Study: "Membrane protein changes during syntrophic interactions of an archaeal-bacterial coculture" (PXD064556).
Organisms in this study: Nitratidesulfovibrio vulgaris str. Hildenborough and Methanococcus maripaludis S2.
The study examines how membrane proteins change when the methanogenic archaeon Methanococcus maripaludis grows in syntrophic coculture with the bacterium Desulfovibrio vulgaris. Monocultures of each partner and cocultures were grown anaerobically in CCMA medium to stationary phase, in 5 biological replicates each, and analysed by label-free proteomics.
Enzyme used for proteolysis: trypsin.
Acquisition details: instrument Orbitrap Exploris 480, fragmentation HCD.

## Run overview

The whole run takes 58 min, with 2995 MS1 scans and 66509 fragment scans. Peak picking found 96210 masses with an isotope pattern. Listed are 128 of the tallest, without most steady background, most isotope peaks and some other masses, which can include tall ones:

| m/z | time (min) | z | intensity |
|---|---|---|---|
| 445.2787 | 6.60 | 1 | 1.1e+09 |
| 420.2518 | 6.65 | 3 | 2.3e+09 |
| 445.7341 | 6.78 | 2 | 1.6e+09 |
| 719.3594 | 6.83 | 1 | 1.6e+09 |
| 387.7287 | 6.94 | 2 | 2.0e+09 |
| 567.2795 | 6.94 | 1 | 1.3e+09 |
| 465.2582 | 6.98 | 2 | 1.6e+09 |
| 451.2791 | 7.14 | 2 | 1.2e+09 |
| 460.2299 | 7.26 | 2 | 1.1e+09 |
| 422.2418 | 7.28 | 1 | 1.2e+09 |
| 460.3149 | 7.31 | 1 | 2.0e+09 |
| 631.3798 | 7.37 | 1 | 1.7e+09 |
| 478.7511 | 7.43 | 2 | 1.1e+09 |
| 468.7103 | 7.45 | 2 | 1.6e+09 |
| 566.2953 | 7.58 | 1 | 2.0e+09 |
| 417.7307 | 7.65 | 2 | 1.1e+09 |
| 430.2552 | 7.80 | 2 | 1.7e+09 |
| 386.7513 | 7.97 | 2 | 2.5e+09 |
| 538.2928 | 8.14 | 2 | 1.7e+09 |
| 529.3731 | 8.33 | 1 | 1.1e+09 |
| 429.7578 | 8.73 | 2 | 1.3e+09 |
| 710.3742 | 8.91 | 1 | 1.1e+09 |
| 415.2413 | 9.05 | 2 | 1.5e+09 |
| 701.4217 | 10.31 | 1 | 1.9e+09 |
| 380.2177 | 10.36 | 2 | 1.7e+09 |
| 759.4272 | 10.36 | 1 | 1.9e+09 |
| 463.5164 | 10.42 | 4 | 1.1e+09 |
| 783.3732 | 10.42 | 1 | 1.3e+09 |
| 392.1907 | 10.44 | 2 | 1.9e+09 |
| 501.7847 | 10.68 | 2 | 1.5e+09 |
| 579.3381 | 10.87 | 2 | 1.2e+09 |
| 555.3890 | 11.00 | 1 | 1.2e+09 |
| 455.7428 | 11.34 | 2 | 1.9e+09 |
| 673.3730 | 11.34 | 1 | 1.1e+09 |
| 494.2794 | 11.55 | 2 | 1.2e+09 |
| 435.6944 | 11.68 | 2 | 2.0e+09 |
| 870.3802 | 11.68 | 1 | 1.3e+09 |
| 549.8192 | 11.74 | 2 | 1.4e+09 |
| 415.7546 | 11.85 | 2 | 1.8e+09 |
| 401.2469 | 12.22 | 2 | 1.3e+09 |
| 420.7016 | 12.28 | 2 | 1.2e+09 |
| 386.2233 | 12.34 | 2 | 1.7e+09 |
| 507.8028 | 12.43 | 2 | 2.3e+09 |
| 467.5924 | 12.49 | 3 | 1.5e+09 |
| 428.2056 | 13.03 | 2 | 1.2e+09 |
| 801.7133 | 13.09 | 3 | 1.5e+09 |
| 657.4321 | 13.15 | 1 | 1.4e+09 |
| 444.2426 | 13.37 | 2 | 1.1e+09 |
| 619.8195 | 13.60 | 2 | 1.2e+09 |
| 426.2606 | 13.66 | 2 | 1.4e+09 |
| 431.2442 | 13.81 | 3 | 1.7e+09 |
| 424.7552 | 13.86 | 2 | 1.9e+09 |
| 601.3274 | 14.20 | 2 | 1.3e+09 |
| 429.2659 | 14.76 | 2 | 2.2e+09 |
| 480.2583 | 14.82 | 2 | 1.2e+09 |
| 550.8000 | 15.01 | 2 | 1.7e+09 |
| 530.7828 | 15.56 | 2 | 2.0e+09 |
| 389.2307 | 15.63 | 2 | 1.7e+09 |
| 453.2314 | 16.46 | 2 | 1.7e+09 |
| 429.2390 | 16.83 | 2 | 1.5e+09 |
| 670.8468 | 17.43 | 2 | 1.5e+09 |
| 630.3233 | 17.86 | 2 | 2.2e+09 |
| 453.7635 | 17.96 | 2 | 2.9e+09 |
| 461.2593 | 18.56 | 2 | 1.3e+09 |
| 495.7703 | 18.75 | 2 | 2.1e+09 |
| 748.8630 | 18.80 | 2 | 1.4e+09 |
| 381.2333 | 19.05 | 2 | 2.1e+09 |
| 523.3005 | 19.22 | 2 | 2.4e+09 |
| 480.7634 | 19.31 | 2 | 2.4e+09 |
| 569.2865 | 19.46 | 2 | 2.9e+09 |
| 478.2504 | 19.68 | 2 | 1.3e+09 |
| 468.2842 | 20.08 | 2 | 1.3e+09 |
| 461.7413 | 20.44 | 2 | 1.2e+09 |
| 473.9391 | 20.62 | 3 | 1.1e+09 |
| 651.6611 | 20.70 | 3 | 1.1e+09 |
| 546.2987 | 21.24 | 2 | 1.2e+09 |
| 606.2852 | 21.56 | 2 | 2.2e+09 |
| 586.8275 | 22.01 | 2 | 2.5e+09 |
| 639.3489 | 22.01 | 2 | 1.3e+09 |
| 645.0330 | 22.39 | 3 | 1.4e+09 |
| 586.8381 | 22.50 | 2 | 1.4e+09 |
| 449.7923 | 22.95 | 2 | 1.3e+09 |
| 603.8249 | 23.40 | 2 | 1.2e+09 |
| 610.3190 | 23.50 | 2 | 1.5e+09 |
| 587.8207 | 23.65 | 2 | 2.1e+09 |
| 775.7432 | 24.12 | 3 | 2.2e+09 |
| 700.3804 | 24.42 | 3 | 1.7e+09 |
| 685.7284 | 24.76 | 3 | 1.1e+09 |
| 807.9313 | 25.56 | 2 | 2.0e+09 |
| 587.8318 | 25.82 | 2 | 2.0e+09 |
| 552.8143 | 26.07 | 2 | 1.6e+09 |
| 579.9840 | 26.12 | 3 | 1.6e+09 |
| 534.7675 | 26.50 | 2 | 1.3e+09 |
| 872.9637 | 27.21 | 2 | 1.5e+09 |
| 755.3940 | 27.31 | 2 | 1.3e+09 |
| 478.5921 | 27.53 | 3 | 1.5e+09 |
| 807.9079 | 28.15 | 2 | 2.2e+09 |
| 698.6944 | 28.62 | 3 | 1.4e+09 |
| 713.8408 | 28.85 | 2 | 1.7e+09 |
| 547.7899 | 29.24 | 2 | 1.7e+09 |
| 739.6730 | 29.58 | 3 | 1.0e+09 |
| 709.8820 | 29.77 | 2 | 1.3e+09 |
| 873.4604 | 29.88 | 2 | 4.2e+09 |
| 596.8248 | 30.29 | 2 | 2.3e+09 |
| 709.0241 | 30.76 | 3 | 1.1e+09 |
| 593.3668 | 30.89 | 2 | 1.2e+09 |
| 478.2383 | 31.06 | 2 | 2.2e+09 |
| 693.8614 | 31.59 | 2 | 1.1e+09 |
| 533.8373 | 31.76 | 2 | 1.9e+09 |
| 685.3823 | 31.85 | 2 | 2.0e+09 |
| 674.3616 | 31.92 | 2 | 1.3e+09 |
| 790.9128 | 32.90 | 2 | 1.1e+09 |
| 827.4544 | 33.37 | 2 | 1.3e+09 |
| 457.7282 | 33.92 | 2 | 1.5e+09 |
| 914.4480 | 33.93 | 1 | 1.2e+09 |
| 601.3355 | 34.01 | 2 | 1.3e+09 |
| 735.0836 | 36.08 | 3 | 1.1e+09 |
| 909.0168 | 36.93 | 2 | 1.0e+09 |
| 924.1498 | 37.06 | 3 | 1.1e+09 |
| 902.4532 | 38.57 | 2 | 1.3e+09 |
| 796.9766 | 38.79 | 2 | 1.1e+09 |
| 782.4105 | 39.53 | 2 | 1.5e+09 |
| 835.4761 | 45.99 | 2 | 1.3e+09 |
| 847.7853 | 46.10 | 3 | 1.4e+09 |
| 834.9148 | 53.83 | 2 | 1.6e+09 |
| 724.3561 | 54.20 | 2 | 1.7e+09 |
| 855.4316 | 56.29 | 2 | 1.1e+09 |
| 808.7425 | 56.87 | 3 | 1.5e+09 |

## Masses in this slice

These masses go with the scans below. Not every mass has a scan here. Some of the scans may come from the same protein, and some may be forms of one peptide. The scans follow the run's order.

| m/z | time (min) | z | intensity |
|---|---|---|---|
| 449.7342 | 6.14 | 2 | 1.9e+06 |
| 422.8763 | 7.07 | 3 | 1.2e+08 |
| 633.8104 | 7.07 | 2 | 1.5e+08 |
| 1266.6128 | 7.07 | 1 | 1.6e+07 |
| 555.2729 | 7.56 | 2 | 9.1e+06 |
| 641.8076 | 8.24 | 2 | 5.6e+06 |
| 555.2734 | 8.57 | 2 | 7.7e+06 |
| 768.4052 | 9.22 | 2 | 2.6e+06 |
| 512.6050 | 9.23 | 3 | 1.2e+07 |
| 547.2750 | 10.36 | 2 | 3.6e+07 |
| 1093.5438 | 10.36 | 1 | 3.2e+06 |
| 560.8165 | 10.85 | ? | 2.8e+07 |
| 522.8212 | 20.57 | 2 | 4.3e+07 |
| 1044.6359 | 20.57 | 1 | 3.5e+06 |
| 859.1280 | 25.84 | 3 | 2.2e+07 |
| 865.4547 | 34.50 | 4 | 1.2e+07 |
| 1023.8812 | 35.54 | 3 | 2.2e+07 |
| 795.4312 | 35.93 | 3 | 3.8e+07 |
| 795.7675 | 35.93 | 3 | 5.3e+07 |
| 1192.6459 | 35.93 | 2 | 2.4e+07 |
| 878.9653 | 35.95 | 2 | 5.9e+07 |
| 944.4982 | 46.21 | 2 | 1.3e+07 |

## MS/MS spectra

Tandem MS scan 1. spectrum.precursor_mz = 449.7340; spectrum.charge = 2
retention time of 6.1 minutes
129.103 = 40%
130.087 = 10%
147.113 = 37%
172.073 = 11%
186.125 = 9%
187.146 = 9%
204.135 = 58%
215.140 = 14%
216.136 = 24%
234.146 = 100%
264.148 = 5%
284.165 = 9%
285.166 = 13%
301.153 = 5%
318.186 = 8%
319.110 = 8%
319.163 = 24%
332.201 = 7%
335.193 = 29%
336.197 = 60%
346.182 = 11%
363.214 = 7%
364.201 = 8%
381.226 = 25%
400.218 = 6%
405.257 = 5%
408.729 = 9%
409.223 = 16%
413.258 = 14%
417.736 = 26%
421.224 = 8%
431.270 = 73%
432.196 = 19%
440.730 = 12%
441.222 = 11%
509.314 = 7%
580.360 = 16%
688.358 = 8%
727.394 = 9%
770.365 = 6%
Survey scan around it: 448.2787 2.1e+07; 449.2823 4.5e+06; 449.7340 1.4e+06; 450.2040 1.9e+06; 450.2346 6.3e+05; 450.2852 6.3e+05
Fragment assignments:
147.113,y1
381.226,y3
509.314,y4
580.360,y5
727.394,y6
364.201,y6++
421.224,y7++
172.073,b2
319.110,b3
129.103,y1-H2O
130.087,y1-NH3
363.214,y3-H2O
332.201,y6-CH4SO++
688.358,b7-CH4SO
417.736,precursor-CH4SO++
440.730,precursor-H2O++
441.222,precursor-NH3++
ID: GNM[Oxidation]AKPHK - firm

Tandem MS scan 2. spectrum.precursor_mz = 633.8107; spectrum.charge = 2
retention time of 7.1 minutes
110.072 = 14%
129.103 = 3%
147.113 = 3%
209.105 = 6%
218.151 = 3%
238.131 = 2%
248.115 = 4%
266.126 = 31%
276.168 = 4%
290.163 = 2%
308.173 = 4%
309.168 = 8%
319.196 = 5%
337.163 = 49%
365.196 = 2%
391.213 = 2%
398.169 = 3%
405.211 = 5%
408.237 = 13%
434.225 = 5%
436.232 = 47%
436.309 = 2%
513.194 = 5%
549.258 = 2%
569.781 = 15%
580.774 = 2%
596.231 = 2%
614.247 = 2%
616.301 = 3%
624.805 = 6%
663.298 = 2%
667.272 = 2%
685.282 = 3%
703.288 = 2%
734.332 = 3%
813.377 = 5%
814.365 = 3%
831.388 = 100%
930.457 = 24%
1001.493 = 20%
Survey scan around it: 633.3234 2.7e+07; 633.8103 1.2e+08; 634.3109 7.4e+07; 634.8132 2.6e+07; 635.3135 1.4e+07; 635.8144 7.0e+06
Fragment assignments:
147.113,y1
218.151,y2
319.196,y3
434.225,y4
549.258,y5
663.298,y6
734.332,y7
831.388,y8
930.457,y9
1001.493,y10
569.781,y11++
266.126,b3
337.163,b4
436.232,b5
129.103,y1-H2O
813.377,y8-H2O
814.365,y8-NH3
248.115,b3-H2O
238.131,a3
309.168,a4
408.237,a5
624.805,precursor-H2O++
209.105,internal HA
308.173,internal HAV
365.196,internal GHAV
398.169,internal PAND
513.194,internal PANDD
614.247,internal PANDDT
110.072,imm H
ID: AGHAVPANDDTAK - firm

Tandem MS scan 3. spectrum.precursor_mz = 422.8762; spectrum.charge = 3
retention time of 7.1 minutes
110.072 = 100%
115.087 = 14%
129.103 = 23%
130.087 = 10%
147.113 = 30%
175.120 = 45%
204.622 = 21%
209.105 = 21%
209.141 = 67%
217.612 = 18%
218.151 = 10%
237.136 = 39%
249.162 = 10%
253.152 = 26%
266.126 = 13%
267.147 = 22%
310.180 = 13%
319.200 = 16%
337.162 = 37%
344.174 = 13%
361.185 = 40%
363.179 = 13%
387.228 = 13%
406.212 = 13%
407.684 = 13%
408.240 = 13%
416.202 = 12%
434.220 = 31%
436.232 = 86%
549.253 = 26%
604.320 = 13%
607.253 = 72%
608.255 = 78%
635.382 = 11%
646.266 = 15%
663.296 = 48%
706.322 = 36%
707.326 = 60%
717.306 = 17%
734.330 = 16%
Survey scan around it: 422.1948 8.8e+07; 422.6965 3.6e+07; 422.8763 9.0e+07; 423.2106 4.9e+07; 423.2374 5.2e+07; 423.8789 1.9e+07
Same neutral mass as scan 2, in a different charge state and at about the same time. Recurring here: that scan's b5, y1, y2, y3, y4, y5, y6 and y7.
Fragment assignments:
147.113,y1
218.151,y2
319.200,y3
434.220,y4
217.612,y4++
549.253,y5
663.296,y6
734.330,y7
416.202,y8++
266.126,b3
337.162,b4
436.232,b5
267.147,b6++
604.320,b7
129.103,y1-H2O
130.087,y1-NH3
209.105,y4-NH3++
646.266,y6-NH3
717.306,y7-NH3
407.684,y8-NH3++
110.072,imm H
ID: AGHAVPANDDTAK - firm

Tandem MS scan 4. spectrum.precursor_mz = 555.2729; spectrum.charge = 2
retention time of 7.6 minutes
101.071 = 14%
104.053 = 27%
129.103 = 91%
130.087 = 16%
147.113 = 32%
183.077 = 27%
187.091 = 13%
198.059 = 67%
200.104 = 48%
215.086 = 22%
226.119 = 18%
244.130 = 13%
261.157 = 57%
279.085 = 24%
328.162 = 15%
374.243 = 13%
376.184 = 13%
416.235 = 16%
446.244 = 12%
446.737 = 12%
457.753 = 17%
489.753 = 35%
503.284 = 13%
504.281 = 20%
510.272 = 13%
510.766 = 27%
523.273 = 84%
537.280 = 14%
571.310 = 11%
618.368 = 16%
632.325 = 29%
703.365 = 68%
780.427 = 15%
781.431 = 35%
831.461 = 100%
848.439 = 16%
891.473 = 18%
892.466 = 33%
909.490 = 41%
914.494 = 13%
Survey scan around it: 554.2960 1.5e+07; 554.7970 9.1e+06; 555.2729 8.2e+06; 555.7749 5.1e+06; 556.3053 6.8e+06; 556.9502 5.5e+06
Fragment assignments:
147.113,y1
261.157,y2
374.243,y3
503.284,y4
632.325,y5
703.365,y6
831.461,y7
416.235,y7++
489.753,y8++
279.085,b2
129.103,y1-H2O
130.087,y1-NH3
244.130,y2-NH3
914.494,y8-CH4SO
457.753,y8-CH4SO++
215.086,b2-CH4SO
523.273,precursor-CH4SO++
104.053,imm M
ID: MM[Oxidation]KAEELNK - fair; alternatively M[Oxidation]MKAEELNK - speculative
The fragments leave the site open.
Likely also present: AQQYIKDNK (2+), giving b2 200.104, b3 328.162, y3 376.184, y4 504.281, y6 780.427

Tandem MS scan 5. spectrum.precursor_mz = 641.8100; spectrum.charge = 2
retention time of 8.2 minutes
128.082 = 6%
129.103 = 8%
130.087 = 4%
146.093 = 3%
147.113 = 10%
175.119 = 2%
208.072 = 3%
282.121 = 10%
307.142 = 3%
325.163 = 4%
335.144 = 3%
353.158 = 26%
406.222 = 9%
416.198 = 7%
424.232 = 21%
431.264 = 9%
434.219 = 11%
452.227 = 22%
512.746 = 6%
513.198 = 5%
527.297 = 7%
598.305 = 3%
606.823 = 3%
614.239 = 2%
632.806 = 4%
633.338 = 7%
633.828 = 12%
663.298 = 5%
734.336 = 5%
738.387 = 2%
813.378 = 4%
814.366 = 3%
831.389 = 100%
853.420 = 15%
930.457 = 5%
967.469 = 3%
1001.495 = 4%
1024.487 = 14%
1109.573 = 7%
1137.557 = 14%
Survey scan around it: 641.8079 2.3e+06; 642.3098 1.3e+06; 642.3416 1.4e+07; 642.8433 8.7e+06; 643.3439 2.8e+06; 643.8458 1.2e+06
Against scan 2, this peptide measures about 16.00 Da heavier. The peaks in common include scan 2's y1, y6, y7, y8, y9 and y10. Moved by the same mass: that scan's b3 to 282.121, b4 to 353.158, b5 to 452.227.
Fragment assignments:
147.113,y1
663.298,y6
734.336,y7
831.389,y8
416.198,y8++
930.457,y9
1001.495,y10
282.121,b3
353.158,b4
452.227,b5
129.103,y1-H2O
130.087,y1-NH3
813.378,y8-H2O
814.366,y8-NH3
335.144,b4-H2O
325.163,a4
424.232,a5
632.806,precursor-H2O++
513.198,internal PANDD
ID: AGH[Oxidation]AVPANDDTAK - fair

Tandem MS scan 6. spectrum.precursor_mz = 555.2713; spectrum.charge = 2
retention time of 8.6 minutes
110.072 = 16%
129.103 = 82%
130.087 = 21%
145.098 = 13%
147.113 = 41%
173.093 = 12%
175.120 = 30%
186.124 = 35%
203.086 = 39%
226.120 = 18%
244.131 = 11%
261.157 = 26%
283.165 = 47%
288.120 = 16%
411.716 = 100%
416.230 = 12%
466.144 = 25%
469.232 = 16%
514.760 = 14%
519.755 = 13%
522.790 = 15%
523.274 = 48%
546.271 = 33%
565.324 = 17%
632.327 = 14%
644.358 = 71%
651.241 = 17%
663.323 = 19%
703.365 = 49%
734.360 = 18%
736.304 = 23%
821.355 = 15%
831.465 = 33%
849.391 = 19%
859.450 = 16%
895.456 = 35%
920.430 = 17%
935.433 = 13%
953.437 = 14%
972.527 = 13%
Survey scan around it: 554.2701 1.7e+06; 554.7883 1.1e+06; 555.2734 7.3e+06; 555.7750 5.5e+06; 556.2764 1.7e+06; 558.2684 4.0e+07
Fragment assignments:
147.113,y1
261.157,y2
632.327,y5
703.365,y6
831.465,y7
416.230,y7++
736.304,b6
849.391,b7
129.103,y1-H2O
130.087,y1-NH3
244.131,y2-NH3
523.274,precursor-CH4SO++
546.271,precursor-H2O++
ID: M[Oxidation]MKAEELNK - tentative; alternatively MM[Oxidation]KAEELNK - tentative
The fragments leave the site open.

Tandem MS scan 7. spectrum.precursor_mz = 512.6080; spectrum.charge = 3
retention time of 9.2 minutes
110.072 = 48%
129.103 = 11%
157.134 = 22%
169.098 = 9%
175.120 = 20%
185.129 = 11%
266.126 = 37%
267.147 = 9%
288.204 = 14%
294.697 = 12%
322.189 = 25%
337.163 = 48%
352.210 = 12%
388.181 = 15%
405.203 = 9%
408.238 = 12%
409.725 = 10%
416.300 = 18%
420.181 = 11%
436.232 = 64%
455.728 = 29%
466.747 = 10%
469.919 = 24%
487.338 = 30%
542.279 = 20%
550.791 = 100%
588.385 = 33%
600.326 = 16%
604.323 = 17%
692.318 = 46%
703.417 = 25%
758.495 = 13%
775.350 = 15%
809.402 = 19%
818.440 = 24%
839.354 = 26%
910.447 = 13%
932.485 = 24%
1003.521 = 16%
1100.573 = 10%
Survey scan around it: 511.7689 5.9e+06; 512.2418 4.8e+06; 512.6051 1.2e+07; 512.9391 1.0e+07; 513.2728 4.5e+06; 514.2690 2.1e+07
Compared with scan 2, the neutral mass is about 269.20 Da heavier. The peaks in common include scan 2's b3, b4 and b5. Moved by the same mass: scan 2's y1 to 416.300 (y3 here), y2 to 487.338 (y4 here), y3 to 588.385 (y5 here), y4 to 703.417 (y6 here), y5 to 818.440 (y7 here).
Fragment assignments:
175.120,y1
288.204,y2
416.300,y3
487.338,y4
588.385,y5
294.697,y5++
703.417,y6
352.210,y6++
818.440,y7
409.725,y7++
932.485,y8
466.747,y8++
1003.521,y9
1100.573,y10
550.791,y10++
600.326,y11++
469.919,y13+++
266.126,b3
337.163,b4
436.232,b5
267.147,b6++
604.323,b7
542.279,y10-NH3++
408.238,a5
169.098,internal PA
110.072,imm H
ID: AGHAVPANDDTAKLR - firm

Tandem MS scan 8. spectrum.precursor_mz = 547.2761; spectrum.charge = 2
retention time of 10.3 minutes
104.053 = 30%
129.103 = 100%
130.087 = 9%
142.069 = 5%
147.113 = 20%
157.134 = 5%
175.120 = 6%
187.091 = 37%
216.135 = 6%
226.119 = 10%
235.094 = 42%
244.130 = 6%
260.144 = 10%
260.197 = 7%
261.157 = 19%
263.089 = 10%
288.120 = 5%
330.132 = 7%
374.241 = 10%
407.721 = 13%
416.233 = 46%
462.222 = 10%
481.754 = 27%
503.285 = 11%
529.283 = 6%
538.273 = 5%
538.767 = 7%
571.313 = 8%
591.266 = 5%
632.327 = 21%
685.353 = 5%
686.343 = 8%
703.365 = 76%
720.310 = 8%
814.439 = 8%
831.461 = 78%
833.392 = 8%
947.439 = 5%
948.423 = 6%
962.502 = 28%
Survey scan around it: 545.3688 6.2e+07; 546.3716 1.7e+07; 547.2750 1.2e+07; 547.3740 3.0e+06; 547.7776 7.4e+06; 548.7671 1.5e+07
Fragment assignments:
147.113,y1
261.157,y2
374.241,y3
503.285,y4
632.327,y5
703.365,y6
831.461,y7
416.233,y7++
962.502,y8
481.754,y8++
263.089,b2
462.222,b4
591.266,b5
720.310,b6
833.392,b7
947.439,b8
129.103,y1-H2O
130.087,y1-NH3
244.130,y2-NH3
685.353,y6-H2O
686.343,y6-NH3
814.439,y7-NH3
407.721,y7-NH3++
235.094,a2
538.273,precursor-H2O++
538.767,precursor-NH3++
260.144,internal MK
330.132,internal AEE
104.053,imm M
ID: MMKAEELNK - firm

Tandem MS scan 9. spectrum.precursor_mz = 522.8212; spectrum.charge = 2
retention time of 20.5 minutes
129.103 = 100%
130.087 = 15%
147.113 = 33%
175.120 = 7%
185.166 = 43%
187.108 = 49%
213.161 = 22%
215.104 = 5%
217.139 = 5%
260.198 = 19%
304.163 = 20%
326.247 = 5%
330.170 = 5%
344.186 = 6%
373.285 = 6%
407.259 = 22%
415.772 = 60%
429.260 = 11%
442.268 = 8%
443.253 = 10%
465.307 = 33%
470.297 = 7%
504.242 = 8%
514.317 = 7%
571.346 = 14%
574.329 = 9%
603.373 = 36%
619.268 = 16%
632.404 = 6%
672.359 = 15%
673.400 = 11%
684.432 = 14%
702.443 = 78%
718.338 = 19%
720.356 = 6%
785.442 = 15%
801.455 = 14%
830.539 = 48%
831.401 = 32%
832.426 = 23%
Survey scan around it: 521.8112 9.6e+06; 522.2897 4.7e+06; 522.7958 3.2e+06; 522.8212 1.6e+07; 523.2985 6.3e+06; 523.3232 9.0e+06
Fragment assignments:
147.113,y1
260.198,y2
373.285,y3
603.373,y5
702.443,y6
830.539,y7
415.772,y7++
465.307,y8++
215.104,b2
442.268,b4
672.359,b6
785.442,b7
129.103,y1-H2O
130.087,y1-NH3
684.432,y6-H2O
407.259,y7-NH3++
187.108,a2
330.170,internal VTE
344.186,internal TEI
443.253,internal VTEI
ID: DVKVTEIIK - firm

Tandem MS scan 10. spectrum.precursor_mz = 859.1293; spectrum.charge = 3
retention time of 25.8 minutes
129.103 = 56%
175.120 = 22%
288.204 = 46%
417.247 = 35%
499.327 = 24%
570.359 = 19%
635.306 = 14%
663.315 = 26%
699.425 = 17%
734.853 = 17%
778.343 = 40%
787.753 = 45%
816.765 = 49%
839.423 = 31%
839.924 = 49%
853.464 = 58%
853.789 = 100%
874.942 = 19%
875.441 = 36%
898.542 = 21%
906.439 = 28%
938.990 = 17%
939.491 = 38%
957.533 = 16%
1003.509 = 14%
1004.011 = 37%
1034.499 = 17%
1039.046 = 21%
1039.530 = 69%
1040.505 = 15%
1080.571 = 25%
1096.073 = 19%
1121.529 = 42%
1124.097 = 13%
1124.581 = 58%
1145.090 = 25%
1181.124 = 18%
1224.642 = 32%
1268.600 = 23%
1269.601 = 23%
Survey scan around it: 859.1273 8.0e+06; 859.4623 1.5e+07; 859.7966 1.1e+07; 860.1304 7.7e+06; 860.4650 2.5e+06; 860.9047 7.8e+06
Fragment assignments:
175.120,y1
288.204,y2
417.247,y3
663.315,y5
778.343,y6
906.439,y7
1034.499,y8
1121.529,y9
1268.600,y10
839.423,y14++
874.942,y15++
938.990,y16++
1003.509,y17++
499.327,b5
570.359,b6
898.542,b9
839.924,y14++ M+1
875.441,y15++ M+1
1269.601,y10 M+1
ID: KSIGLAEKAPIAQFSQKDMDELR - tentative; alternatively KSIGLAEKAPIAQFSQKDMDEIR - tentative
The sequence fits with Ile and with Leu.

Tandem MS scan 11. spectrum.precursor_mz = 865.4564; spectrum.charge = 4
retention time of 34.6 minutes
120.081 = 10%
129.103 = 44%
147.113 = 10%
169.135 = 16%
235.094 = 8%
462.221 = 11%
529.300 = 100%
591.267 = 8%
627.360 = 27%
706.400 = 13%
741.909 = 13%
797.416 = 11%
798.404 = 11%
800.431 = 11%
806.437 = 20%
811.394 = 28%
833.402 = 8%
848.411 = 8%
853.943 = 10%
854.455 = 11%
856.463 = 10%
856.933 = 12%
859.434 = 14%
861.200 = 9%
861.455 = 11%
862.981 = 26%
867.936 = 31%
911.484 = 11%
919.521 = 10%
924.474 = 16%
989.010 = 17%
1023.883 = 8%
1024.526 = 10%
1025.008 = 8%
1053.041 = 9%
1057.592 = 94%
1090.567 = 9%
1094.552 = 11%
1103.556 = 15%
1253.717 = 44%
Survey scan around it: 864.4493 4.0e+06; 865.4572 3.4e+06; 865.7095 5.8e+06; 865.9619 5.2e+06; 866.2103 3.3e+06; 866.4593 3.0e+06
Against scan 8, this peptide measures about 2365.26 Da heavier. The peaks in common include that scan's b4, b5, b7 and y1.
Fragment assignments:
147.113,y1
1057.592,y10
529.300,y10++
1253.717,y12
627.360,y12++
706.400,y14++
741.909,y15++
806.437,y16++
862.981,y17++
919.521,y18++
462.221,b4
591.267,b5
833.402,b7
811.394,b14++
867.936,b15++
924.474,b16++
989.010,b17++
1024.526,b18++
1053.041,b19++
1103.556,b20++
129.103,y1-H2O
854.455,y17-NH3++
859.434,b15-NH3++
1094.552,b20-H2O++
235.094,a2
861.200,precursor-NH3++++
120.081,imm F
861.455,precursor-NH3++++ M+1
ID: MMKAEELNKGFVNEIIEAGTPVPGEKEVASLK - good

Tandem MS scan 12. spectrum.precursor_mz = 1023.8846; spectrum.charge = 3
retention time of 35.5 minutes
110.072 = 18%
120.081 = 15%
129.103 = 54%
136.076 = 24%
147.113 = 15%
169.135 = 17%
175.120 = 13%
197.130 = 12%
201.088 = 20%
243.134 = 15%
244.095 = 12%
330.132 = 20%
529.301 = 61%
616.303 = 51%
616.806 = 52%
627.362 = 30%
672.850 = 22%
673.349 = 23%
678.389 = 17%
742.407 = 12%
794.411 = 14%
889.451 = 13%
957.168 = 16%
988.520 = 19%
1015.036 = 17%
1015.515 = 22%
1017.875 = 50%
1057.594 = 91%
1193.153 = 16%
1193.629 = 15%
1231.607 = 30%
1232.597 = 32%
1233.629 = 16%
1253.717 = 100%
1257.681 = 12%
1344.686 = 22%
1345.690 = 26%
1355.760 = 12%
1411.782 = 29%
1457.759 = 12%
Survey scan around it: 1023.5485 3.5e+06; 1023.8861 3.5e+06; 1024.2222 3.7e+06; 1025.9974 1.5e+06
Fragment assignments:
147.113,y1
1057.594,y10
529.301,y10++
1253.717,y12
627.362,y12++
1411.782,y14
201.088,b2
330.132,b3
889.451,b8
988.520,b9
1231.607,b11
616.303,b11++
1344.686,b12
672.850,b12++
1457.759,b13
129.103,y1-H2O
1017.875,precursor-NH3+++
169.135,internal PV-CO
197.130,internal PV
243.134,internal EL
244.095,internal NE
120.081,imm F
616.806,b11++ M+1
673.349,b12++ M+1
1345.690,b12 M+1
ID: AEELNKGFVNEIIEAGTPVPGEKEVASLK isolated at M+1 - good

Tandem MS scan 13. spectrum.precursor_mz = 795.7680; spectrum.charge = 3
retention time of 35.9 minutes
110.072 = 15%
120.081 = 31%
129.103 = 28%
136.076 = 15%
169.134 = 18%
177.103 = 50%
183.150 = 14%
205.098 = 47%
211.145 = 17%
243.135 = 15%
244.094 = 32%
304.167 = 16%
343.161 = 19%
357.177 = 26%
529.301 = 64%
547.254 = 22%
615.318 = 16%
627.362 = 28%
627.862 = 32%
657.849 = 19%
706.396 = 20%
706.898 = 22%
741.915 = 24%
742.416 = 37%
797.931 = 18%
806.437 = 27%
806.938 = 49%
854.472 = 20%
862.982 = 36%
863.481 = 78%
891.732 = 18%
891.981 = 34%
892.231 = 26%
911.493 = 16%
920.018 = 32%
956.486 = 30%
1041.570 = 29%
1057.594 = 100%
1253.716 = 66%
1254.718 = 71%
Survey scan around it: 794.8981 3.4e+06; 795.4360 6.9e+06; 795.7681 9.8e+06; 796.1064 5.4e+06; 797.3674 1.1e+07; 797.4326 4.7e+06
Fragment assignments:
1057.594,y10
529.301,y10++
1253.716,y12
627.362,y12++
706.396,y14++
741.915,y15++
806.437,y16++
862.982,y17++
205.098,b2
304.167,b3
547.254,b5
129.103,y1-H2O
797.931,y16-NH3++
854.472,y17-NH3++
956.486,b9-NH3
177.103,a2
243.135,internal EI
244.094,internal NE
343.161,internal VNE
357.177,internal NEI
120.081,imm F
627.862,y12++ M+1
706.898,y14++ M+1
742.416,y15++ M+1
806.938,y16++ M+1
863.481,y17++ M+1
1254.718,y12 M+1
ID: GFVNEIIEAGTPVPGEKEVASLK isolated at M+1 - good

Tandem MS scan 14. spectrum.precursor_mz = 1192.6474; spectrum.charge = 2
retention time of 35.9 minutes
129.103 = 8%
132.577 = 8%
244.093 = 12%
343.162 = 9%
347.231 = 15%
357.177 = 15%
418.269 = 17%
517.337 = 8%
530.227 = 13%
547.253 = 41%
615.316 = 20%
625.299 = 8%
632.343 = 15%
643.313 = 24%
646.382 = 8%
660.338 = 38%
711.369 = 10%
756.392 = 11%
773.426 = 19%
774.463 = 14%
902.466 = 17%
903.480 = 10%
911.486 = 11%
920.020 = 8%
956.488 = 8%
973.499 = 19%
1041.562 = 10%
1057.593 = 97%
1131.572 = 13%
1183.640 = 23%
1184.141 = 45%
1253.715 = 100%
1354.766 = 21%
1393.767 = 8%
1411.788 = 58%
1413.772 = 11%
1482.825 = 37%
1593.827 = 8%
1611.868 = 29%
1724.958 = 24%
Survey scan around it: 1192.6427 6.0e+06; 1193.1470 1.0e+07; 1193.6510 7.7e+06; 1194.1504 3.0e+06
Fragment assignments:
347.231,y3
418.269,y4
517.337,y5
646.382,y6
1057.593,y10
1253.715,y12
1354.766,y13
1411.788,y14
1482.825,y15
1611.868,y16
1724.958,y17
547.253,b5
660.338,b6
773.426,b7
902.466,b8
973.499,b9
1131.572,b11
129.103,y1-H2O
1393.767,y14-H2O
530.227,b5-NH3
643.313,b6-NH3
756.392,b7-NH3
632.343,a6
1183.640,precursor-H2O++
1184.141,precursor-NH3++
244.093,internal NE
343.162,internal VNE
357.177,internal NEI
ID: GFVNEIIEAGTPVPGEKEVASLK - firm

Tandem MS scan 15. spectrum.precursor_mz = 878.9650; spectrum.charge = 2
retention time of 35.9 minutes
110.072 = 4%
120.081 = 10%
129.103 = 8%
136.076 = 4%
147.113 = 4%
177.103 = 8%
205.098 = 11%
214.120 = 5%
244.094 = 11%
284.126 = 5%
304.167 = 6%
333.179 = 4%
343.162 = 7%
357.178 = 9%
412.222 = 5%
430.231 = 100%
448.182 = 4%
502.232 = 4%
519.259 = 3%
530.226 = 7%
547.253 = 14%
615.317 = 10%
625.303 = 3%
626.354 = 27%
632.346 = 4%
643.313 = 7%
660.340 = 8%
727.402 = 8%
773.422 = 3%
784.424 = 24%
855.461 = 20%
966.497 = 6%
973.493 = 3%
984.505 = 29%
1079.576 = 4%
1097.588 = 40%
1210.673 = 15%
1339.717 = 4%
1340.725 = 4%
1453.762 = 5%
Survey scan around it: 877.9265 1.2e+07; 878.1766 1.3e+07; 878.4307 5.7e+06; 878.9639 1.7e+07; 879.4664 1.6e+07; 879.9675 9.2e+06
Relative to scan 14, the neutral mass is about 627.36 Da lighter. Shared peaks include that scan's b5, b6 and b7. Shifted by that mass: that scan's y10 to 430.231 (y4 here), y12 to 626.354 (y6 here), y13 to 727.402 (y7 here), y14 to 784.424 (y8 here), y15 to 855.461 (y9 here).
Fragment assignments:
147.113,y1
333.179,y3
430.231,y4
626.354,y6
727.402,y7
784.424,y8
855.461,y9
984.505,y10
1097.588,y11
1210.673,y12
1339.717,y13
1453.762,y14
205.098,b2
304.167,b3
547.253,b5
660.340,b6
773.422,b7
129.103,y1-H2O
412.222,y4-H2O
966.497,y10-H2O
1079.576,y11-H2O
530.226,b5-NH3
643.313,b6-NH3
177.103,a2
519.259,a5
632.346,a6
214.120,internal VN
244.094,internal NE
284.126,internal PGE
343.162,internal VNE
357.178,internal NEI
120.081,imm F
1340.725,y13 M+1
ID: GFVNEIIEAGTPVPGEK - firm

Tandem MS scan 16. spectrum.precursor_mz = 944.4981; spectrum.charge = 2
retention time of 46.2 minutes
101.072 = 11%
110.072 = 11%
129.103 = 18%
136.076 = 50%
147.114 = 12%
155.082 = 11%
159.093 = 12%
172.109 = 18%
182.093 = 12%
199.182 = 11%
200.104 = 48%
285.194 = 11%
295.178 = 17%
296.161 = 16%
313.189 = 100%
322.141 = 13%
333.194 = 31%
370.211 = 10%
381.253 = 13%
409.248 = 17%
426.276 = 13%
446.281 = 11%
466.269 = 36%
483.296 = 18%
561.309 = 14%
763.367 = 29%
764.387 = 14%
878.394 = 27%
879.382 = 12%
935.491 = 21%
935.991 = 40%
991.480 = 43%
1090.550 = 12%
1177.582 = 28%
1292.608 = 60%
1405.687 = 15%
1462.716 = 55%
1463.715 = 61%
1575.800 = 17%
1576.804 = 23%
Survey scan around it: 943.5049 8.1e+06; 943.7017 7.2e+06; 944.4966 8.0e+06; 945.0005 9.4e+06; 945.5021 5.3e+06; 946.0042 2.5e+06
Fragment assignments:
147.114,y1
333.194,y2
446.281,y3
561.309,y4
763.367,y6
878.394,y7
991.480,y8
1090.550,y9
1177.582,y10
1292.608,y11
1405.687,y12
1462.716,y13
1575.800,y14
200.104,b2
313.189,b3
426.276,b4
483.296,b5
129.103,y1-H2O
182.093,b2-H2O
295.178,b3-H2O
296.161,b3-NH3
409.248,b4-NH3
466.269,b5-NH3
101.072,a1
172.109,a2
285.194,a3
935.491,precursor-H2O++
159.093,imm W
935.991,precursor-H2O++ M+1
1463.715,y13 M+1
1576.804,y14 M+1
ID: QALLGIDSVLDSDDIWK - firm

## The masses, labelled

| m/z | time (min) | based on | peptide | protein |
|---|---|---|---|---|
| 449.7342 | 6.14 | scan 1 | GNM[Oxidation]AKPHK | hdrC2 |
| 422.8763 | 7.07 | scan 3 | AGHAVPANDDTAK | hdrC2 |
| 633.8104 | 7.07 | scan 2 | AGHAVPANDDTAK | hdrC2 |
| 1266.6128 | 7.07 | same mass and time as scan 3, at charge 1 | AGHAVPANDDTAK | hdrC2 |
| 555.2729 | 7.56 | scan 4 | MM[Oxidation]KAEELNK (site uncertain) | hdrC2 |
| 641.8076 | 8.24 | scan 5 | AGH[Oxidation]AVPANDDTAK (uncertain) | hdrC2, if the peptide is right |
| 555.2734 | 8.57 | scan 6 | M[Oxidation]MKAEELNK (site uncertain) | hdrC2 |
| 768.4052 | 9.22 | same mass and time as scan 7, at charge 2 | AGHAVPANDDTAKLR | hdrC2 |
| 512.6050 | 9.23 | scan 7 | AGHAVPANDDTAKLR | hdrC2 |
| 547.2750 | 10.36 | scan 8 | MMKAEELNK | hdrC2 |
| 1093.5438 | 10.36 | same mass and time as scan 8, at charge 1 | MMKAEELNK | hdrC2 |
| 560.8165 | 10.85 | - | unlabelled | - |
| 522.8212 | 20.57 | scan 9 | DVKVTEIIK | hdrC2 |
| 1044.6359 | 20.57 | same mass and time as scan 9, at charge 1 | DVKVTEIIK | hdrC2 |
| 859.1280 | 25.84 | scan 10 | KSIGLAEKAPIAQFSQKDMDELR (I or L uncertain) | hdrC2 |
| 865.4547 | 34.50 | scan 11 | MMKAEELNKGFVNEIIEAGTPVPGEKEVASLK | hdrC2 |
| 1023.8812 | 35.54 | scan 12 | AEELNKGFVNEIIEAGTPVPGEKEVASLK isolated at M+1 | hdrC2 |
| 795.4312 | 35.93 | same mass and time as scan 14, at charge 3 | GFVNEIIEAGTPVPGEKEVASLK | hdrC2 |
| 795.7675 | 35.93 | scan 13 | GFVNEIIEAGTPVPGEKEVASLK isolated at M+1 | hdrC2 |
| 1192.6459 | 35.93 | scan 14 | GFVNEIIEAGTPVPGEKEVASLK | hdrC2 |
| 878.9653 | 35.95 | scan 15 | GFVNEIIEAGTPVPGEK | hdrC2 |
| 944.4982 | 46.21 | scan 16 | QALLGIDSVLDSDDIWK | hdrC2 |

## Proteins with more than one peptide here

- Scans 1, 2, 3, 4, 6, 7, 8, 9, 10, 11, 12, 13, 14, 15 and 16: 11 peptides of H(2)/formate:CoB-CoM heterodisulfide,ferredoxin reductase subunit C2 (hdrC2, Q6LYD7, Methanococcus maripaludis). These scans cover residues 1-32, 60-76, 90-98, 108-115 and 124-161 of its 184 residues. Scan 5 may belong here too.